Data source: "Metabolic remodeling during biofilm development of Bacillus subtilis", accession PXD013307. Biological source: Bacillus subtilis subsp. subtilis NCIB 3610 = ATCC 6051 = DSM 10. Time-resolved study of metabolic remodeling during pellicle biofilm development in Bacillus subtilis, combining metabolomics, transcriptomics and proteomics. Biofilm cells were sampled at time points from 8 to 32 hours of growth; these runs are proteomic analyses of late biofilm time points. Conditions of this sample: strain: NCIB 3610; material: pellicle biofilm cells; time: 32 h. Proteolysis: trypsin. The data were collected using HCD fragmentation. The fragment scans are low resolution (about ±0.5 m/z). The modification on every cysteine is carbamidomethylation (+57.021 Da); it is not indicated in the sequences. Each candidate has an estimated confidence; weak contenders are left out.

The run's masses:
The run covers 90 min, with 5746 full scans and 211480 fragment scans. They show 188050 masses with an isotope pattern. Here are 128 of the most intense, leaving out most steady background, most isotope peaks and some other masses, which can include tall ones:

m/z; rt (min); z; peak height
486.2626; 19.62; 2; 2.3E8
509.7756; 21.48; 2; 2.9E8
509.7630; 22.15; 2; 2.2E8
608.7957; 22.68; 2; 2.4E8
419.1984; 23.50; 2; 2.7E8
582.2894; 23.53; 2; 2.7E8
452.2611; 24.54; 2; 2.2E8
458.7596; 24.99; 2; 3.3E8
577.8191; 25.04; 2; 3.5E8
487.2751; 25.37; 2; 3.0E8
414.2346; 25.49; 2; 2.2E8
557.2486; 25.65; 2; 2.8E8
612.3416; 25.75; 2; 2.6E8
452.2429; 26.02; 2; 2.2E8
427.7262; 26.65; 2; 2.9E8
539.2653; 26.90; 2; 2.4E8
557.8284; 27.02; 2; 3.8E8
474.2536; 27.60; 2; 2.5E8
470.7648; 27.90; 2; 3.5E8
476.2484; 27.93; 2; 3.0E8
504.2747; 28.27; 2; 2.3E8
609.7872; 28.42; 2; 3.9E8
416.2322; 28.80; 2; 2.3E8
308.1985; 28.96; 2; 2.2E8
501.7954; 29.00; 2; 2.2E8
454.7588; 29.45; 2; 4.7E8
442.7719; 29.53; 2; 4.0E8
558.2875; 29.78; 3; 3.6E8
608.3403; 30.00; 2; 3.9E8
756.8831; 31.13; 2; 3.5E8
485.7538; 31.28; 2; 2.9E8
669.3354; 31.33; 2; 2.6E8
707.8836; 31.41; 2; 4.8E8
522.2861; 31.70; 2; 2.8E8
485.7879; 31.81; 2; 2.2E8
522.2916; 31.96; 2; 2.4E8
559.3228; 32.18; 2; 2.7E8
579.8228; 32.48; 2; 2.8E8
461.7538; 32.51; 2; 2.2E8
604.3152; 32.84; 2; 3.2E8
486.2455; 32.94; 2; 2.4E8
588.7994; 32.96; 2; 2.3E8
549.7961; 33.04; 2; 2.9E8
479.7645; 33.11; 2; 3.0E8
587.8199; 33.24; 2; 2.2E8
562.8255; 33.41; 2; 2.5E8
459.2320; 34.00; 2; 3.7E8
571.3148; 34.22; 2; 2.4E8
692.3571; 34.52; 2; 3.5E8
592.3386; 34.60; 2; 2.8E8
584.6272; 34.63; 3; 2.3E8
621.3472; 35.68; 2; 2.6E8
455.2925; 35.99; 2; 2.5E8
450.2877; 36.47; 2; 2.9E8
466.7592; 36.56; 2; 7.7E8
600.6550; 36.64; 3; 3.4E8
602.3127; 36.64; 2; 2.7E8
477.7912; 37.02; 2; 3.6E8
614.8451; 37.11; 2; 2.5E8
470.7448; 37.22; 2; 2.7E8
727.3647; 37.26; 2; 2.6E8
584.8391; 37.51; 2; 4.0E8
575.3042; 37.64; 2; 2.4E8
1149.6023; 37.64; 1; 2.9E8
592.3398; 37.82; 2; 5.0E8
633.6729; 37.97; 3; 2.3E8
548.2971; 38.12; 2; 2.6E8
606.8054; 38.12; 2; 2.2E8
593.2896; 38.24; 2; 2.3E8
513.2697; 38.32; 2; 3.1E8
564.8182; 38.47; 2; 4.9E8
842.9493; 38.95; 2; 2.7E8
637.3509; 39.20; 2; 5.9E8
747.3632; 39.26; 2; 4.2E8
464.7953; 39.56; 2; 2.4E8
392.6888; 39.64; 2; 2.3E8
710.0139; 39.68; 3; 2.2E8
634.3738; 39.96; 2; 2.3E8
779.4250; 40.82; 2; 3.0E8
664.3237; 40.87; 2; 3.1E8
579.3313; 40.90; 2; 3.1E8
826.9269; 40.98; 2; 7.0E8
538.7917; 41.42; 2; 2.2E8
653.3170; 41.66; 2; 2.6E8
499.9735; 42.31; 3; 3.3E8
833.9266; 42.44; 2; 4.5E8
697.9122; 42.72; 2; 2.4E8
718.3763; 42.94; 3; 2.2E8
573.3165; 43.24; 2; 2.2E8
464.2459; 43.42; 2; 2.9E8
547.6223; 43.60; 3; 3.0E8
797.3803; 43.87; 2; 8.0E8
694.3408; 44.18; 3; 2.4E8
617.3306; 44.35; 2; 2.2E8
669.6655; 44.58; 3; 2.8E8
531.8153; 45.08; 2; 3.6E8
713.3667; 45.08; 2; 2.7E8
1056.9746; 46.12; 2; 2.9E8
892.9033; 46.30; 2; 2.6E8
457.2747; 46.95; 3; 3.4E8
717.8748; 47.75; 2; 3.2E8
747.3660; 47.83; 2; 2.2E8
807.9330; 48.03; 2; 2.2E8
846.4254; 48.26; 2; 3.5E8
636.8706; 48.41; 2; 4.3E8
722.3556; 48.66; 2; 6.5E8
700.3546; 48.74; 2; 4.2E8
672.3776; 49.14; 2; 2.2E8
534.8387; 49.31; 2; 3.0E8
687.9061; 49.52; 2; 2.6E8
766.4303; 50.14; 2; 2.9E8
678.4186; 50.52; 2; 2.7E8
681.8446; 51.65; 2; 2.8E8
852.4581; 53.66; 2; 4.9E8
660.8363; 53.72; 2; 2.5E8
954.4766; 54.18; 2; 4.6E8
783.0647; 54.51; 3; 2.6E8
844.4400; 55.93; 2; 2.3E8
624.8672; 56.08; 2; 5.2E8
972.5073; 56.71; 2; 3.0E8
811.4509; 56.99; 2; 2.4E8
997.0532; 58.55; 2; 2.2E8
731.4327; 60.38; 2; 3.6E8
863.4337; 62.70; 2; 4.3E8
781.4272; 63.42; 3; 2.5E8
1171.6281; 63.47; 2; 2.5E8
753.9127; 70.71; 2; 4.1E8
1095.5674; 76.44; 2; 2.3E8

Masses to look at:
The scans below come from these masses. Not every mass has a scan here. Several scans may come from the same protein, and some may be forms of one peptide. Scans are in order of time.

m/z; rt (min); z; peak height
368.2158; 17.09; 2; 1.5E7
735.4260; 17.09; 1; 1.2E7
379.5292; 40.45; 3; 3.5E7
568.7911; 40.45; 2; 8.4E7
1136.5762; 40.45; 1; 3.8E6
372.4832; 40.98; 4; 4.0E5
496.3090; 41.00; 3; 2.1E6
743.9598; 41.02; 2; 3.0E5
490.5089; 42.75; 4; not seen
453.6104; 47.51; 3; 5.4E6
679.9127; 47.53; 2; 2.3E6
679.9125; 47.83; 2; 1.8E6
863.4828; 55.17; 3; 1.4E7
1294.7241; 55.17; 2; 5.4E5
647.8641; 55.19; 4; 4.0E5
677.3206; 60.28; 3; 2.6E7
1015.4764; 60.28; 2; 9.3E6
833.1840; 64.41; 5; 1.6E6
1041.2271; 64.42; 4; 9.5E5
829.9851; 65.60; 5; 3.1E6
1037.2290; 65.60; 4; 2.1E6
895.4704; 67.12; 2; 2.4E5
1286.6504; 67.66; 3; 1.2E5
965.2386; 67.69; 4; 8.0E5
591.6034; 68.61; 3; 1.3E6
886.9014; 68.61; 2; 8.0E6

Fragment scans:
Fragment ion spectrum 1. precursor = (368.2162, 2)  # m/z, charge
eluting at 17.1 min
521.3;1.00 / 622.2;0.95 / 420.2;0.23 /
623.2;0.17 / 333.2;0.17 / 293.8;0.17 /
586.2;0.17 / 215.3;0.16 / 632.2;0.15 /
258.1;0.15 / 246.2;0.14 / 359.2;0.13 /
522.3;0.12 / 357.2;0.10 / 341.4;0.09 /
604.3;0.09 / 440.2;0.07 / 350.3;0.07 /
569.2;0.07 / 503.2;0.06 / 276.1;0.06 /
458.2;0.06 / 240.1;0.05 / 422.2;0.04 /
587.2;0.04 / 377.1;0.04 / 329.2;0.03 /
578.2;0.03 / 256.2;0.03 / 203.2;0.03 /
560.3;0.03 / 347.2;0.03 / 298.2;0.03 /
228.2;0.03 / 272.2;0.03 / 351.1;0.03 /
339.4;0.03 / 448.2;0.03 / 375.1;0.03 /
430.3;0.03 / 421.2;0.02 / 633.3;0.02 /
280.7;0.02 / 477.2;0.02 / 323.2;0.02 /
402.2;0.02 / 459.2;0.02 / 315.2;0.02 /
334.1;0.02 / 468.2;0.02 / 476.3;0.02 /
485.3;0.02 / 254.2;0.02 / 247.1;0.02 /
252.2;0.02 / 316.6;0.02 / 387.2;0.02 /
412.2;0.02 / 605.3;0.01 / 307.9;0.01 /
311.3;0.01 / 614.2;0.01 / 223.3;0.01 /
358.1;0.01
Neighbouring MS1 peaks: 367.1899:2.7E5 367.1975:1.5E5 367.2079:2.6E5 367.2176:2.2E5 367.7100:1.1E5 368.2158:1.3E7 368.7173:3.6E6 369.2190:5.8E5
Fragment assignments: y2 (246.2), y3 (333.2), y4 (420.2), y5 (521.3), y6 (622.2), b2 (215.3), y3-H2O (315.2), y4-H2O (402.2), y6-H2O (604.3), b3-H2O (298.2), prec-H2O 2+ (359.2), y4 isotope (421.2), y5 isotope (522.3), y6 isotope (623.2)
Proposed sequence: LTTSSVK, 0.99

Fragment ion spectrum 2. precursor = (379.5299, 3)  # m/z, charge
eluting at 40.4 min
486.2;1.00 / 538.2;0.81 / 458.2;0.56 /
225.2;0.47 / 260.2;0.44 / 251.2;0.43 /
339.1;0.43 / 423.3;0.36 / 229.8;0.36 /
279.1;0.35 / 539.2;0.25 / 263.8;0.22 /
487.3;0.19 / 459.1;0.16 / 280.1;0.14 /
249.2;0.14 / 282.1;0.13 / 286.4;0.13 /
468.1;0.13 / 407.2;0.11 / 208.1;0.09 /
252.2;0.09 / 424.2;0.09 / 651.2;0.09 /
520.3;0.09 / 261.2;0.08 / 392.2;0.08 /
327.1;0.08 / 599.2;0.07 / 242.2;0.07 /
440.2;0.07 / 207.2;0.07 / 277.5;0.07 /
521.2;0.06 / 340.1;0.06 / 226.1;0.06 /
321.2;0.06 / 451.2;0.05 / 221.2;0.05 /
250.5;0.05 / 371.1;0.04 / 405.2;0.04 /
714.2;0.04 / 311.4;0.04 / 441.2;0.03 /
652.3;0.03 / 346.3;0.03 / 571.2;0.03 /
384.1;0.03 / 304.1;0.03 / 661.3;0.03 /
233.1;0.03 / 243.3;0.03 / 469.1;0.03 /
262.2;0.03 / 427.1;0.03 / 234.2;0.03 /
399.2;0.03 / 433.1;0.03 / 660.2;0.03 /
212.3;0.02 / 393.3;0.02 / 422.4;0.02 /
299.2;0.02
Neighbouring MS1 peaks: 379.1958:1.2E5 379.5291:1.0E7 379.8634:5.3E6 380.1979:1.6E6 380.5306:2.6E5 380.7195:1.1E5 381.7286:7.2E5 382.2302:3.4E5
Fragment assignments: y2 (260.2), y3 (423.3), y4 (538.2), b2 (225.2), b3 (282.1), b4 (339.1), b5 (486.2), b7 (714.2), y2-H2O (242.2), y3-H2O (405.2), y4-H2O (520.3), y3 isotope (424.2), b5 isotope (487.3), y4 isotope (539.2)
Proposed sequence: SHGGFLDYLK, 0.99

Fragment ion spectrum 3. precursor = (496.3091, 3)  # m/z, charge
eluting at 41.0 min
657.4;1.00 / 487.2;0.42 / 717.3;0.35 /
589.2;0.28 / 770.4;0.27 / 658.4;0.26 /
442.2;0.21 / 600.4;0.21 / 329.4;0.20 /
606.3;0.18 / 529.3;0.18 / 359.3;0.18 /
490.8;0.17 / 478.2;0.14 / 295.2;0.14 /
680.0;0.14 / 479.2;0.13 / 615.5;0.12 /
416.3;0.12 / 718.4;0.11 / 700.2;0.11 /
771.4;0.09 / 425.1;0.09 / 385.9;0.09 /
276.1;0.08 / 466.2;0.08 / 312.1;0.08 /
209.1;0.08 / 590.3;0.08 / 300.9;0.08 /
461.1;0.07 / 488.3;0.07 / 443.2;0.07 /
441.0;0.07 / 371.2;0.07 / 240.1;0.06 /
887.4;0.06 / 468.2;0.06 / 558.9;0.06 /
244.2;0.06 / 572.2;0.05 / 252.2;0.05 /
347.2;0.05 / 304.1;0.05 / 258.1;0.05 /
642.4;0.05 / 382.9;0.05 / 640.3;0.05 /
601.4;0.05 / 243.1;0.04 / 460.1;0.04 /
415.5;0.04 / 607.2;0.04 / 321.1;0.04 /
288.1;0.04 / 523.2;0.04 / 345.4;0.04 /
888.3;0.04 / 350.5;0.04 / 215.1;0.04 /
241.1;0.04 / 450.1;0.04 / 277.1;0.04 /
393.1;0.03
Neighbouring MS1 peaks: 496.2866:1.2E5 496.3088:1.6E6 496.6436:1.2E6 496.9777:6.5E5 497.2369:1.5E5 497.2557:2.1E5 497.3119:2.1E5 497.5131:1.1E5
Fragment assignments: y3 (416.3), y4 (487.2), y5 (600.4), y6 (657.4), y6 2+ (329.4), y7 (770.4), y7 2+ (385.9), y9 2+ (523.2), y10 2+ (558.9), y11 2+ (615.5), y12 2+ (680.0), b2 (258.1), b3 (371.2), b4 (442.2), b5 (589.2), b5 2+ (295.2), b6 (717.3), b6 2+ (359.3), b8 (887.4), b4-NH3 (425.1), b5-NH3 (572.2), b4 isotope (443.2), y4 isotope (488.3), b5 isotope (590.3), y5 isotope (601.4), y6 isotope (658.4), b6 isotope (718.4), y7 isotope (771.4), b8 isotope (888.3)
Proposed sequence: KEIAFQIGLALRK, 0.99

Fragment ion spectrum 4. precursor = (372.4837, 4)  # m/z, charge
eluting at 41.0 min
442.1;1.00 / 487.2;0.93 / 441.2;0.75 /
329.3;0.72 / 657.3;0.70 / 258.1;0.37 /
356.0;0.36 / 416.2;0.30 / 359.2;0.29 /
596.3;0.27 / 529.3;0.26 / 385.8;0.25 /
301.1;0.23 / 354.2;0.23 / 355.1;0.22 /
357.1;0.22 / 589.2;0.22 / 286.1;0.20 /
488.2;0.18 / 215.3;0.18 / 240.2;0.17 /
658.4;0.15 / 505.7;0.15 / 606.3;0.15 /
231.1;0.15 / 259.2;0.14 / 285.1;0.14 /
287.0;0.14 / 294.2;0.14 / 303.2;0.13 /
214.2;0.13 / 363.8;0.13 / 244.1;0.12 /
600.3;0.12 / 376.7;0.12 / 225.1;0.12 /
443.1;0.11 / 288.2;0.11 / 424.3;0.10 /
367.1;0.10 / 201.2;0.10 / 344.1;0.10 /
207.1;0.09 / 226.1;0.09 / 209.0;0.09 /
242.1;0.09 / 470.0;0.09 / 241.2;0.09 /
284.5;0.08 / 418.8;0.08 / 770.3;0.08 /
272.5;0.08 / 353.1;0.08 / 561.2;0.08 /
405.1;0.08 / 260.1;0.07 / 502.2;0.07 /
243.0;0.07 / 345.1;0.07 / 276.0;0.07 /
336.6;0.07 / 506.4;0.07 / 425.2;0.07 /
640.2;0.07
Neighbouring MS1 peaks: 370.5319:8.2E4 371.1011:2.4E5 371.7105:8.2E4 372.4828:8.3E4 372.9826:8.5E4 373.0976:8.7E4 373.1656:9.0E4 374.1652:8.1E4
Same neutral mass as scan 3, at another charge and at about the same time. The peaks in common include scan 3's b5, b6 2+, y3, y4, y5, y6, y6 2+ and y7 2+.
Fragment assignments: y2 (303.2), y3 (416.2), y4 (487.2), y5 (600.3), y6 (657.3), y6 2+ (329.3), y7 2+ (385.8), b2 (258.1), b4 (442.1), b5 (589.2), b6 2+ (359.2), y2-H2O (285.1), y6-NH3 (640.2), b3-H2O (353.1), a5 (561.2), b4 isotope (443.1), y4 isotope (488.2), y6 isotope (658.4)
Proposed sequence: KEIAFQIGLALRK, 0.99

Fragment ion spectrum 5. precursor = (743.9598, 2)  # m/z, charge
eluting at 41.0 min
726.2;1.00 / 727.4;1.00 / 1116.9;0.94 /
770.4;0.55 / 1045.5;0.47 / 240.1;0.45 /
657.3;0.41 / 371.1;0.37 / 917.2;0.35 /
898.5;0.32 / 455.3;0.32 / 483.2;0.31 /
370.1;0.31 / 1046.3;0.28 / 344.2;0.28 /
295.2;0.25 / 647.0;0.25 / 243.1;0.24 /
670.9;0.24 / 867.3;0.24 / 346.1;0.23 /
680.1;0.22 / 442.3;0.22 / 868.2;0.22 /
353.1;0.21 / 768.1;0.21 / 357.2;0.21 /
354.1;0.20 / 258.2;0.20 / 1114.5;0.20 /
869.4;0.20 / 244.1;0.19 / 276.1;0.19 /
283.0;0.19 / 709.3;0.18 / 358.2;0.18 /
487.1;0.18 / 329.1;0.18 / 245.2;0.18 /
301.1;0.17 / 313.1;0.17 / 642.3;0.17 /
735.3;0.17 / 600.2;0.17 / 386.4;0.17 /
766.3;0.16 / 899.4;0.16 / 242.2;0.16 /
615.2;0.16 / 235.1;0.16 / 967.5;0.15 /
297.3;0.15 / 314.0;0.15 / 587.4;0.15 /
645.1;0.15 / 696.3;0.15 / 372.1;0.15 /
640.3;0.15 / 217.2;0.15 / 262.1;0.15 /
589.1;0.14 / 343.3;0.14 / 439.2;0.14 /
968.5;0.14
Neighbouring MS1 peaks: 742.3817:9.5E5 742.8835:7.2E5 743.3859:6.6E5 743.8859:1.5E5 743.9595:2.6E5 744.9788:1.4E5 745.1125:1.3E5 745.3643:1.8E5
The same neutral mass as scan 3, at another charge and at about the same time. Shared peaks include that scan's b2, b3, b5, y4, y5, y6, y6 2+ and y7.
Fragment assignments: y4 (487.1), y5 (600.2), y6 (657.3), y6 2+ (329.1), y7 (770.4), y8 (898.5), y9 (1045.5), b2 (258.2), b3 (371.1), b5 (589.1), y6-NH3 (640.3), b2-H2O (240.1), b3-H2O (353.1), b12 2+ or y12-H2O 2+ (670.9), y8 isotope (899.4)
Proposed sequence: KEIAFQIGLALRK, 0.99

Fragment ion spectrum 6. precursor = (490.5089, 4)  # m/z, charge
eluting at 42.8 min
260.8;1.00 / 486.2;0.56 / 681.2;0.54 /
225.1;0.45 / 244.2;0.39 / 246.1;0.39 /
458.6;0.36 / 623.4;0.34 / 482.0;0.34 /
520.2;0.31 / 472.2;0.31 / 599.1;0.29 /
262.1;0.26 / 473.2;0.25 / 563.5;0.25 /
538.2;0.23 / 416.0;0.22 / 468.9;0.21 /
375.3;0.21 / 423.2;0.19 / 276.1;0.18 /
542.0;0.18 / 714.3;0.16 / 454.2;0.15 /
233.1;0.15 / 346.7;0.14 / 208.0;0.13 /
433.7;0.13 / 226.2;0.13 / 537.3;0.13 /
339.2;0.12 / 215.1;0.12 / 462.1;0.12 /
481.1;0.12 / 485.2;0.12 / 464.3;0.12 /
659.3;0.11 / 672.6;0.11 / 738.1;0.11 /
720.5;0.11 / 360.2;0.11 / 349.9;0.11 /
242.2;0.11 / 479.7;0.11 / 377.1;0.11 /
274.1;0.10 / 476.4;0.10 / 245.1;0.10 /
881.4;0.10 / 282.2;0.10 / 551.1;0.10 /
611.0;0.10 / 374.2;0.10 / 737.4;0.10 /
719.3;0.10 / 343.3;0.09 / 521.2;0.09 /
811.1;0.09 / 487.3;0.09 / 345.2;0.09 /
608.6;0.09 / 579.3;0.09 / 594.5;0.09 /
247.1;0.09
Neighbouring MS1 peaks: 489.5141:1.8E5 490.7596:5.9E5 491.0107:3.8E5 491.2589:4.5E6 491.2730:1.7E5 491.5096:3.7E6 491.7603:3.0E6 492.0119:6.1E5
Relative to scan 2, the neutral mass is about 822.44 Da heavier. Recurring here: that scan's b2, b3, b4, b5, b7 and y3.
Fragment assignments: y3 (423.2), y4 (520.2), y4 2+ (260.8), y8 2+ (542.0), y9 2+ (623.4), y10 2+ (681.2), y11 2+ (737.4), y12 2+ (811.1), b2 (225.1), b3 (282.2), b4 (339.2), b5 (486.2), b7 (714.3), b12 2+ (720.5), b5 isotope (487.3), y4 isotope (521.2)
Proposed sequence: SHGGFLDYLK[+70.0419]NHPYLK, 0.85

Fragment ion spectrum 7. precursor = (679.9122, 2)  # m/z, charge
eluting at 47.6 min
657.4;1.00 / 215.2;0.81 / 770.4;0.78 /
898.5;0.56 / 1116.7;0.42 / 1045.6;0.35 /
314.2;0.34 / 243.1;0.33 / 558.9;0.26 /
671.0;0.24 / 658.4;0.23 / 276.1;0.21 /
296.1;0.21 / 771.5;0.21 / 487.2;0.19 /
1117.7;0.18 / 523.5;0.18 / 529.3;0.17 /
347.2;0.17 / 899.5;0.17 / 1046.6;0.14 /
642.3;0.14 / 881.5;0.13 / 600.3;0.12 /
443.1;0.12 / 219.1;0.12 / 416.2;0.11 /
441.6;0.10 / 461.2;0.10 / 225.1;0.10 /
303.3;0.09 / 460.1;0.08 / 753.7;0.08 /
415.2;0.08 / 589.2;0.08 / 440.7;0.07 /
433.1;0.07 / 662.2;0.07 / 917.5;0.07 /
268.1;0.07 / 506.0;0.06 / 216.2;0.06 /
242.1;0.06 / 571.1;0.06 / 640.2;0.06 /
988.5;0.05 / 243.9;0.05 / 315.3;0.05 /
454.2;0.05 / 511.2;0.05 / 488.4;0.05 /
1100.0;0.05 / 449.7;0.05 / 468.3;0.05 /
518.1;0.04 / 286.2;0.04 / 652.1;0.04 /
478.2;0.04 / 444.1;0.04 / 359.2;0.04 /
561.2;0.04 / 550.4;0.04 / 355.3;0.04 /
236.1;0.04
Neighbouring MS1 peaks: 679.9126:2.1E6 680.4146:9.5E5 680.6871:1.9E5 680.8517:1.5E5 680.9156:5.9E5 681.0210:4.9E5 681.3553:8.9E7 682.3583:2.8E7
Compared with scan 5, this peptide measures about 128.10 Da lighter. The peaks in common include scan 5's y4, y5, y6, y7, y8 and y9. Moved by the same mass: scan 5's b3 to 243.1 (b2 here), b5 to 461.2 (b4 here).
Fragment assignments: y2 (303.3), y3 (416.2), y4 (487.2), y5 (600.3), y6 (657.4), y7 (770.4), y8 (898.5), y8 2+ (449.7), y9 (1045.6), y9 2+ (523.5), y10 (1116.7), y10 2+ (558.9), b2 (243.1), b3 (314.2), b4 (461.2), b5 (589.2), y8-NH3 (881.5), b2-H2O (225.1), b3-H2O (296.1), b4-H2O (443.1), b5-H2O (571.1), a2 (215.2), a4 (433.1), a5 (561.2), prec-H2O 2+ (671.0), y6 isotope (658.4), y7 isotope (771.5), y8 isotope (899.5), y9 isotope (1046.6), y10 isotope (1117.7)
Proposed sequence: EIAFQIGLALRK, 0.99

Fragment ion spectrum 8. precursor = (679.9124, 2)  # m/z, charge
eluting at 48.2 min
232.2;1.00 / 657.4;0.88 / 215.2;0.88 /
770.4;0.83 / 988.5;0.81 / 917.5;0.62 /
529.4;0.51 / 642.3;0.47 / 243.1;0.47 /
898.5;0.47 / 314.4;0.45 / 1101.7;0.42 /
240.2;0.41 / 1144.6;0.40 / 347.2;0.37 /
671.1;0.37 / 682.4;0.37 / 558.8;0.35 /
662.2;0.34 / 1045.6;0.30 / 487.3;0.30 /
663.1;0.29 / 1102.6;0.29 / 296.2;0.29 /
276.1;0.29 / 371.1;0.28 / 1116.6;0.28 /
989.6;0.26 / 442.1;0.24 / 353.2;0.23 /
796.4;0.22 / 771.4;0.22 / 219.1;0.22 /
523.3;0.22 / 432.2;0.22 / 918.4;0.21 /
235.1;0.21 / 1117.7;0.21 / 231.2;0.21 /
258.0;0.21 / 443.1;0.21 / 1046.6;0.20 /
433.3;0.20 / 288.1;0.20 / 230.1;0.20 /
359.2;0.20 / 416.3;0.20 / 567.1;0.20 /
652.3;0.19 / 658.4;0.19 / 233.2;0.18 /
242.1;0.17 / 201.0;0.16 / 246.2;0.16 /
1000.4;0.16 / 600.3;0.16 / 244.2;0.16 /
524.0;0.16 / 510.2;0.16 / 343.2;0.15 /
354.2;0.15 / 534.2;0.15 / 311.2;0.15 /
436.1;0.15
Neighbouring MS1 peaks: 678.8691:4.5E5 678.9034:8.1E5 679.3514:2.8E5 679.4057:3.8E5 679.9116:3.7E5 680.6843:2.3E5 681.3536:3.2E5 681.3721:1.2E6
Against scan 5, this peptide measures about 128.09 Da lighter. Recurring here: scan 5's b2 and b3. Shifted by that mass: scan 5's y4 to 359.2 (y3 here), y6 to 529.4 (y5 here), y7 to 642.3 (y6 here), y8 to 770.4 (y7 here), y9 to 917.5 (y8 here).
Fragment assignments: y2 (288.1), y3 (359.2), y5 (529.4), y6 (642.3), y7 (770.4), y8 (917.5), y9 (988.5), y10 (1101.7), b2 (258.0), b3 (371.1), b4 (442.1), b9 (1000.4), b2-H2O (240.2), b3-H2O (353.2), a2 (230.1), a3 (343.2), prec-H2O 2+ (671.1), y7 isotope (771.4), y8 isotope (918.4), y9 isotope (989.6), y10 isotope (1102.6)
Proposed sequence: KEIAFQIGLALR, 0.95 / EIAFQIGLALRK, 0.05
More than one peptide fits the precursor and some of the fragments.

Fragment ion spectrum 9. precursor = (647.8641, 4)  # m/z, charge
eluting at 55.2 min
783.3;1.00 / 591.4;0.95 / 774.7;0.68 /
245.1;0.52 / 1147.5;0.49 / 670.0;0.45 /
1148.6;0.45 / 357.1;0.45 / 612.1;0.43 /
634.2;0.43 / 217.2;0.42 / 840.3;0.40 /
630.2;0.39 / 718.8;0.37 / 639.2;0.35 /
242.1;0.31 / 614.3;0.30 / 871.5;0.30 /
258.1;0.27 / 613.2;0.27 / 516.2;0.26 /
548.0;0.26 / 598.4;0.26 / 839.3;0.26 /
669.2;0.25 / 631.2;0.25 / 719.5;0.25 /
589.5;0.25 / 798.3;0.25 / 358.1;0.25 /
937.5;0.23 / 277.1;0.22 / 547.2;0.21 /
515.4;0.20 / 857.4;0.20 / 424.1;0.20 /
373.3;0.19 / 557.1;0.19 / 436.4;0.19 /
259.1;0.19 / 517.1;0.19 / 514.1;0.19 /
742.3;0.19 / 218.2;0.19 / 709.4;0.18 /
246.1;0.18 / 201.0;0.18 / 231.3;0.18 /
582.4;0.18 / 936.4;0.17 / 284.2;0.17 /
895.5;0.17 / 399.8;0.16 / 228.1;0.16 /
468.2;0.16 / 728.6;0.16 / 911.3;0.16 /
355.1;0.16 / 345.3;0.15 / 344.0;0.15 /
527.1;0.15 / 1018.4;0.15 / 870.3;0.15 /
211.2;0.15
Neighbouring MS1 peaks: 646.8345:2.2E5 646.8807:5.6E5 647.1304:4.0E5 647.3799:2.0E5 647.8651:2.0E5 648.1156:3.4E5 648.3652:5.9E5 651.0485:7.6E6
Fragment assignments: y3 (357.1), y11 2+ (612.1), y13 2+ (718.8), y14 2+ (783.3), b6 (557.1), b8 (798.3), b9 (911.3), y2-H2O (242.1)
Proposed sequence: ALEDAGIQIIQVDEPALREGLPLK, 0.99

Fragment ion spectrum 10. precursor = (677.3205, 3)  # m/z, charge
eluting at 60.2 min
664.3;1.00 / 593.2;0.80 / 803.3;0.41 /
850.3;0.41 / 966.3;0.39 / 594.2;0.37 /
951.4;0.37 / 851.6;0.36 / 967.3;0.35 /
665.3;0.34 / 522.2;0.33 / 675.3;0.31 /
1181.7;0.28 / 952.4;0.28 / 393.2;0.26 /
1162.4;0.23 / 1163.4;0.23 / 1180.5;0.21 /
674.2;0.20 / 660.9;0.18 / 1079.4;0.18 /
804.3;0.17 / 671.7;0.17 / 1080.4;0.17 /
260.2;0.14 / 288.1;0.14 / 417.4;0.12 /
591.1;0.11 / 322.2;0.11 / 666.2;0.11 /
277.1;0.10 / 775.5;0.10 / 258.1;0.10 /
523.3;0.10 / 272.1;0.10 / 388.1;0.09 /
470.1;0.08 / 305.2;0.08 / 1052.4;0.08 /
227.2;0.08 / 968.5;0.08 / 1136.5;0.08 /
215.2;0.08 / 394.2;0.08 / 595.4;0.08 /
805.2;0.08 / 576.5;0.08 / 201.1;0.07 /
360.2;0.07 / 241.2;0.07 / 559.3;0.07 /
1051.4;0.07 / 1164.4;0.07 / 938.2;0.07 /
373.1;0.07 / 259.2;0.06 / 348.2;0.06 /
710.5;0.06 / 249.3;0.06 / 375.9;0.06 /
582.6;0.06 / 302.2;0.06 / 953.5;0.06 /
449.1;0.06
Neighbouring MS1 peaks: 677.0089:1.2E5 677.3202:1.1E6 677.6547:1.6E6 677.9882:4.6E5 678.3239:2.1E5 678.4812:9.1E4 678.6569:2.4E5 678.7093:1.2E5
Fragment assignments: y2 (322.2), y3 (393.2), y4 (522.2), y5 (593.2), y6 (664.3), y7 (850.3), y8 (951.4), b2 (258.1), b3 (373.1), b4 (559.3), b5 (674.2), b6 (803.3), b7 (966.3), b8 (1079.4), b9 (1180.5), b9 2+ (591.1), b9-H2O (1162.4), y3 isotope (394.2), y4 isotope (523.3), y5 isotope (594.2), y6 isotope (665.3), b6 isotope (804.3), y8 isotope (952.4)
Proposed sequence: TRDWDEYLTWAAEAFR, 0.99

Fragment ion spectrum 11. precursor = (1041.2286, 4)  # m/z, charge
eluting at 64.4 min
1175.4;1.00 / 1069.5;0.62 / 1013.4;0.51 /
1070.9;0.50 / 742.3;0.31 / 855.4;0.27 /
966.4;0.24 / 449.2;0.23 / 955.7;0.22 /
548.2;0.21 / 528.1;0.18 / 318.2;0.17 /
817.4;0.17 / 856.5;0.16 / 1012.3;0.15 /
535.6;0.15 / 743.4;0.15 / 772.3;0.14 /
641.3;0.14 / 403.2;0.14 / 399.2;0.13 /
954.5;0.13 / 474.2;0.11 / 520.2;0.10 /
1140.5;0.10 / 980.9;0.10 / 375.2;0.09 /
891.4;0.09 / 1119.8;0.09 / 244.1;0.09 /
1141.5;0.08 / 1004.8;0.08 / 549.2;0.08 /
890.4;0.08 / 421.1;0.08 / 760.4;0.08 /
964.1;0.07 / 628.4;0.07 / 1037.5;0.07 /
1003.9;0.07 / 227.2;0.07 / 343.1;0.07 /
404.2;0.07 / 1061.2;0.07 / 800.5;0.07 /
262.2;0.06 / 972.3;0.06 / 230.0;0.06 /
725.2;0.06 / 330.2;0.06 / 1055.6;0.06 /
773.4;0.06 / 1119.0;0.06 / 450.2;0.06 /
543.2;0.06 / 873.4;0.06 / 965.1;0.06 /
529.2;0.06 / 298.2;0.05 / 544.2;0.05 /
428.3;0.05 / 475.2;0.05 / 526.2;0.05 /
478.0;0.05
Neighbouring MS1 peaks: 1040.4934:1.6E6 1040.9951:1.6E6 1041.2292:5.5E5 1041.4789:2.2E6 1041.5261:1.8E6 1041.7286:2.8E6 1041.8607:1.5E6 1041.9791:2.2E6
Fragment assignments: y2 (262.2), y3 (399.2), y4 (528.1), y5 (641.3), y6 (742.3), y7 (855.4), y7 2+ (428.3), y8 (954.5), y9 (1069.5), y10 (1140.5), y11 2+ (628.4), y17 2+ (964.1), y18 2+ (1013.4), b14 2+ (890.4), b16 2+ (1012.3), b2 or y2-H2O (244.1), y4 isotope (529.2), y6 isotope (743.4), y7 isotope (856.5), y10 isotope (1141.5)
Proposed sequence: NETQIHTHM[+15.9949]CYSNFEDIVDTINDLDADVITIEHSR, 0.90

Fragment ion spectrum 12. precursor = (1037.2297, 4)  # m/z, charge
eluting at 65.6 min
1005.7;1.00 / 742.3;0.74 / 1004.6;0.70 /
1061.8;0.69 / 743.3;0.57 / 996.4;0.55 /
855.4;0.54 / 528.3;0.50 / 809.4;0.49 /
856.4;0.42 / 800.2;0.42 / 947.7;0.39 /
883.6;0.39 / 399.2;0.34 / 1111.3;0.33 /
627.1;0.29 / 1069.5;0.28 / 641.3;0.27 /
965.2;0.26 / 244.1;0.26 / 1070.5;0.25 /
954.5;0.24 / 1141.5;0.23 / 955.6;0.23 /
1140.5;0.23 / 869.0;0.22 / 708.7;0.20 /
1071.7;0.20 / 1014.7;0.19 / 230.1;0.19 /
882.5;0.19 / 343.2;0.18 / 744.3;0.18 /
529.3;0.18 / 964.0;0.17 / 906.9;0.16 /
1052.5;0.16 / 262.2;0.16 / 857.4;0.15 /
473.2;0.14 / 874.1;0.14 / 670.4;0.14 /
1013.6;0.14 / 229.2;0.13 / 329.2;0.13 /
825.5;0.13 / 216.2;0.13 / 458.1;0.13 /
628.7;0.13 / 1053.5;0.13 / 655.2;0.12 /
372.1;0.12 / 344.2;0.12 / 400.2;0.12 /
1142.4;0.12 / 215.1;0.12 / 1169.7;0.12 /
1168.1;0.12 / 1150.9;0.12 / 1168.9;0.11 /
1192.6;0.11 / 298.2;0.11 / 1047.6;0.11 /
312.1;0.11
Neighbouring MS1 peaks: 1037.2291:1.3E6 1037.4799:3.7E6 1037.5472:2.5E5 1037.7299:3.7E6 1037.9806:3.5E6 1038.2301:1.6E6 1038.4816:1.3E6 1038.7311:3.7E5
Compared with scan 11, the neutral mass is about 16.00 Da lighter. The peaks in common include that scan's y5, y6, y7, y8, y9, y10, y17 2+ and y18 2+.
Fragment assignments: y2 (262.2), y3 (399.2), y4 (528.3), y5 (641.3), y6 (742.3), y7 (855.4), y8 (954.5), y9 (1069.5), y10 (1140.5), y17 2+ (964.0), y18 2+ (1013.6), b4 (473.2), b19 2+ (1168.1), b2 or y2-H2O (244.1), b16 2+ or y18-H2O 2+ (1004.6), y9-NH3 or b17-NH3 2+ (1052.5), y3 isotope (400.2), y4 isotope (529.3)
Proposed sequence: NETQIHTHMCYSNFEDIVDTINDLDADVITIEHSR, 0.99

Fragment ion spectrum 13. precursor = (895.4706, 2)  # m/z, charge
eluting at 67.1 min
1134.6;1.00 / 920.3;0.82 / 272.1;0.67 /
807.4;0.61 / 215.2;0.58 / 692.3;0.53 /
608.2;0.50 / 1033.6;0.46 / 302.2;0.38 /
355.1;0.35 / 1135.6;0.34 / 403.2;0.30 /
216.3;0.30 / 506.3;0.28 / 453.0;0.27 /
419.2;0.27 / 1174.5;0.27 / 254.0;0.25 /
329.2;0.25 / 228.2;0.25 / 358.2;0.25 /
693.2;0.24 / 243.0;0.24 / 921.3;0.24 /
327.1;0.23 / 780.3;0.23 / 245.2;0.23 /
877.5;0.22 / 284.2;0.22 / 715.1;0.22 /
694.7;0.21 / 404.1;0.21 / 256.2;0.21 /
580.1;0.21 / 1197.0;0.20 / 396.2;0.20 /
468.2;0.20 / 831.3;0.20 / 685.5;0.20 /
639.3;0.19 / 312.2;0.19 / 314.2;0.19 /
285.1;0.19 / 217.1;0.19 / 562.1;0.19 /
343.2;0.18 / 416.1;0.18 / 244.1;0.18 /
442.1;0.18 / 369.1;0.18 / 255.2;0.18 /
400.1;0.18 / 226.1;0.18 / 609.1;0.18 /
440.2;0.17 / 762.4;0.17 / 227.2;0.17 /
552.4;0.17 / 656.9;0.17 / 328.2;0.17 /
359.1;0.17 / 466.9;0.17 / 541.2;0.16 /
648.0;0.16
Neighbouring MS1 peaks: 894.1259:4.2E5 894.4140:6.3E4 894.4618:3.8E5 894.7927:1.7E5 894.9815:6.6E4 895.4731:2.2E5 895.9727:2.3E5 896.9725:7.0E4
Fragment assignments: y2 (272.1), y3 (419.2), y4 (506.3), y5 (692.3), y6 (807.4), y7 (920.3), y8 (1033.6), y9 (1134.6), b3 (302.2), b4 (403.2), b3-H2O (284.2), b5-H2O (442.1), y5 isotope (693.2), y7 isotope (921.3), y9 isotope (1135.6)
Proposed sequence: GMLTGPVTILN[+0.9840]WSFPR, 0.98

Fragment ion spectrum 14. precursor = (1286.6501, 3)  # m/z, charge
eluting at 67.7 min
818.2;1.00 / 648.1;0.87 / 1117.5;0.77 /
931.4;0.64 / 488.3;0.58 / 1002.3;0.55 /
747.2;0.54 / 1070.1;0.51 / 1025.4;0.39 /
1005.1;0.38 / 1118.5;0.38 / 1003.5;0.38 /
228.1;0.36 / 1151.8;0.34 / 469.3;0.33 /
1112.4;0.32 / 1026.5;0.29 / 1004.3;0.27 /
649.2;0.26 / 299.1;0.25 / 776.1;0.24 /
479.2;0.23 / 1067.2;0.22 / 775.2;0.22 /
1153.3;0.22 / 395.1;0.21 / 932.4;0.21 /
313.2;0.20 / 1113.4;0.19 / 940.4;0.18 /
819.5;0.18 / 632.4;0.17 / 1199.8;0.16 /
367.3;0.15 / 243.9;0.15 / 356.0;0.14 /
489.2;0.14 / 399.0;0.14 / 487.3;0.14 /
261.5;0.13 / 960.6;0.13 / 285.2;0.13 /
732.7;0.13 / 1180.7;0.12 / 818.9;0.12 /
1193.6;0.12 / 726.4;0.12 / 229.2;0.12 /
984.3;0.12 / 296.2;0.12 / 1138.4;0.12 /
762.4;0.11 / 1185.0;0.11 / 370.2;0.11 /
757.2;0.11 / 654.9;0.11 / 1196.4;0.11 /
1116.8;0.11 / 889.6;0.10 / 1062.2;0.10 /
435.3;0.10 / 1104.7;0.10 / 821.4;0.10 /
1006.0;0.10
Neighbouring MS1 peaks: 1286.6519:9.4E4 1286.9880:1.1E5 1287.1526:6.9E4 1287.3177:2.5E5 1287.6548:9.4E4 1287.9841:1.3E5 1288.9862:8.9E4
Fragment assignments: y4 (488.3), y5 (648.1), y6 (747.2), y7 (818.2), y8 (931.4), y9 (1002.3), y10 (1117.5), b3 (228.1), b8 (775.2), b10 (1025.4), b11 (1112.4), b14 2+ (732.7), b18 2+ (940.4), b20 2+ (1070.1), b21 2+ (1151.8), y9-H2O (984.3), b6-H2O (479.2), b8-H2O (757.2), a5 (370.2), y4 isotope (489.2), y5 isotope (649.2), y8 isotope (932.4), b10 isotope (1026.5), b11 isotope (1113.4), y10 isotope (1118.5)
Proposed sequence: GLGLGVYDIHSPRVPSTEEMYNIIVDALAVCPTDR, 0.90

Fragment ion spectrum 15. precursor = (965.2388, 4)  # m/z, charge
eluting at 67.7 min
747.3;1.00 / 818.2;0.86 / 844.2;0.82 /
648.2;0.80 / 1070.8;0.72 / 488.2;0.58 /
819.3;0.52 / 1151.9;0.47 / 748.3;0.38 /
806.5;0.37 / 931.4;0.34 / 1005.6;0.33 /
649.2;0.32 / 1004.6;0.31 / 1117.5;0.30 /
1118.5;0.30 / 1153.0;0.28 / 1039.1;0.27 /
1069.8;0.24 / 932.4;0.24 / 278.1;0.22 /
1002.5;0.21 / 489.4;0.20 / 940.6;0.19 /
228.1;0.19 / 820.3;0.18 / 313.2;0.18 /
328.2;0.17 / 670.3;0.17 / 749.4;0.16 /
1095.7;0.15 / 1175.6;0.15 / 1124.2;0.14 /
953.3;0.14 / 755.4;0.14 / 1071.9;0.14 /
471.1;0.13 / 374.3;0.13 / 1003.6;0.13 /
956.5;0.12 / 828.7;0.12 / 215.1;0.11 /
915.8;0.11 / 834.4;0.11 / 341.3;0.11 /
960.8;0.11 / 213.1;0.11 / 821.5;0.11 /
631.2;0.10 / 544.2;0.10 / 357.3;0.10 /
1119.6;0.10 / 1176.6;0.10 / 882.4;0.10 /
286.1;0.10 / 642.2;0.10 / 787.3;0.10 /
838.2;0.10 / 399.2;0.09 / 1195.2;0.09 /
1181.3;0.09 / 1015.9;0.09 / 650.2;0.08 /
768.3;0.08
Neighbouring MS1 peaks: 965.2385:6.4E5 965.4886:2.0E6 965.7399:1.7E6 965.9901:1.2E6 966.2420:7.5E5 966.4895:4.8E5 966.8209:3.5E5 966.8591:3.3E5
The same neutral mass as scan 14, in a different charge state and at about the same time. Recurring here: that scan's b21 2+, y4, y5, y6, y7, y8, y9 and y10.
Fragment assignments: y4 (488.2), y5 (648.2), y6 (747.3), y6 2+ (374.3), y7 (818.2), y8 (931.4), y9 (1002.5), y10 (1117.5), b3 (228.1), b4 (341.3), b19 2+ (1004.6), b19 3+ (670.3), b21 2+ (1151.9), b21 3+ (768.3), y5-NH3 (631.2), prec-H2O 4+ (960.8), y4 isotope (489.4), y5 isotope (649.2), y6 isotope (748.3), y7 isotope (819.3), y8 isotope (932.4), y9 isotope (1003.6)
Proposed sequence: GLGLGVYDIHSPRVPSTEEMYNIIVDALAVCPTDR, 0.90

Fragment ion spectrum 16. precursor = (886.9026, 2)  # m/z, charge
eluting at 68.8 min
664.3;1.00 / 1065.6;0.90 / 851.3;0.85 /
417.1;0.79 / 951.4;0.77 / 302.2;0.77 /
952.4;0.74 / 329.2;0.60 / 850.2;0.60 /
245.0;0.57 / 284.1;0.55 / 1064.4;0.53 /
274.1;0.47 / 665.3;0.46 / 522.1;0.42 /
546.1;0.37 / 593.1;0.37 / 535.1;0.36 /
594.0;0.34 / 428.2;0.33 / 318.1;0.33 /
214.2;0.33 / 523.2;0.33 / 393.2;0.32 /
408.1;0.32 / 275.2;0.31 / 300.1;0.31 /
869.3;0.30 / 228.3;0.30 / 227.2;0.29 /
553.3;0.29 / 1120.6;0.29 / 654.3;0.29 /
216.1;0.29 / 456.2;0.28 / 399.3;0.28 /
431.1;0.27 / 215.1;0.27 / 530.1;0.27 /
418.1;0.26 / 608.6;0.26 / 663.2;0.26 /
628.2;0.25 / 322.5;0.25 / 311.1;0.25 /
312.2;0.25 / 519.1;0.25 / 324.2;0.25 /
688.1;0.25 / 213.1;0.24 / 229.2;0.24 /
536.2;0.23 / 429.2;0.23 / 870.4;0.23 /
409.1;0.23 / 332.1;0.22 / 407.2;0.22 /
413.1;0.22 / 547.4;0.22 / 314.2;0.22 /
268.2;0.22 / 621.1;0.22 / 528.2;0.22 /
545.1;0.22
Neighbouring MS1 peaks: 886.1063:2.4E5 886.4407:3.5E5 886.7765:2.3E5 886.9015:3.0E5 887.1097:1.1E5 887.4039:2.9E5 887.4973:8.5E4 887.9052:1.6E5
Compared with scan 10, the neutral mass is about 257.15 Da lighter. Shared peaks include scan 10's y3, y4, y5, y6, y7 and y8. Shifted by that mass: that scan's b4 to 302.2 (b2 here), b5 to 417.1 (b3 here), b6 to 546.1 (b4 here).
Fragment assignments: y3 (393.2), y4 (522.1), y5 (593.1), y6 (664.3), y7 (850.2), y8 (951.4), y9 (1064.4), b2 (302.2), b3 (417.1), b4 (546.1), b4-H2O (528.2), a2 (274.1), b3 isotope (418.1), y6 isotope (665.3)
Proposed sequence: DWDEYLTWAAEAFR, 0.99

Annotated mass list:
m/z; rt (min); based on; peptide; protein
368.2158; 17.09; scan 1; LTTSSVK; metE
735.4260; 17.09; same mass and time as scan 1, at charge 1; LTTSSVK; metE
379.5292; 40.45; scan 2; SHGGFLDYLK; metE
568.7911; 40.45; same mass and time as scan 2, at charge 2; SHGGFLDYLK; metE
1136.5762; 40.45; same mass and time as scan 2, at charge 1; SHGGFLDYLK; metE
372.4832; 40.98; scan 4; KEIAFQIGLALRK; metE
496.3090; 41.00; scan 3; KEIAFQIGLALRK; metE
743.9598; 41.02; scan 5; KEIAFQIGLALRK; metE
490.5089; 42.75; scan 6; SHGGFLDYLK[+70.0419]NHPYLK; metE
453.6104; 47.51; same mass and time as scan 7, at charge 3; EIAFQIGLALRK; metE
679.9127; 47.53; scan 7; EIAFQIGLALRK; metE
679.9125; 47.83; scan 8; KEIAFQIGLALR; metE
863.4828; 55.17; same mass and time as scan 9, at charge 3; ALEDAGIQIIQVDEPALREGLPLK; metE
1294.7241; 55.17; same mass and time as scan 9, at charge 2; ALEDAGIQIIQVDEPALREGLPLK; metE
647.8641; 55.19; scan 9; ALEDAGIQIIQVDEPALREGLPLK; metE
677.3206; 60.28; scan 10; TRDWDEYLTWAAEAFR; metE
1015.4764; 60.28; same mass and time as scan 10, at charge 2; TRDWDEYLTWAAEAFR; metE
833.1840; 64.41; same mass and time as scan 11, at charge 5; NETQIHTHM[+15.9949]CYSNFEDIVDTINDLDADVITIEHSR; metE
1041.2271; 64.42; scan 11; NETQIHTHM[+15.9949]CYSNFEDIVDTINDLDADVITIEHSR; metE
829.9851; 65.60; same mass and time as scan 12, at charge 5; NETQIHTHMCYSNFEDIVDTINDLDADVITIEHSR; metE
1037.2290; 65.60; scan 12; NETQIHTHMCYSNFEDIVDTINDLDADVITIEHSR; metE
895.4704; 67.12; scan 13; GMLTGPVTILN[+0.9840]WSFPR; metE
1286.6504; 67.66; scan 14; GLGLGVYDIHSPRVPSTEEMYNIIVDALAVCPTDR; metE
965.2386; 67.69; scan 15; GLGLGVYDIHSPRVPSTEEMYNIIVDALAVCPTDR; metE
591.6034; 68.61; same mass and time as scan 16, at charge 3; DWDEYLTWAAEAFR; metE
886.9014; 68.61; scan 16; DWDEYLTWAAEAFR; metE

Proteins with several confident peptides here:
- Scans 1, 2, 3, 4, 5, 6, 7, 8, 9, 10, 11, 12, 13, 14, 15 and 16: 12 peptides of 5-methyltetrahydropteroyltriglutamate--homocysteine methyltransferase (metE, P80877). These scans cover residues 554-569, 575-587 and 591-723 of its 762 residues.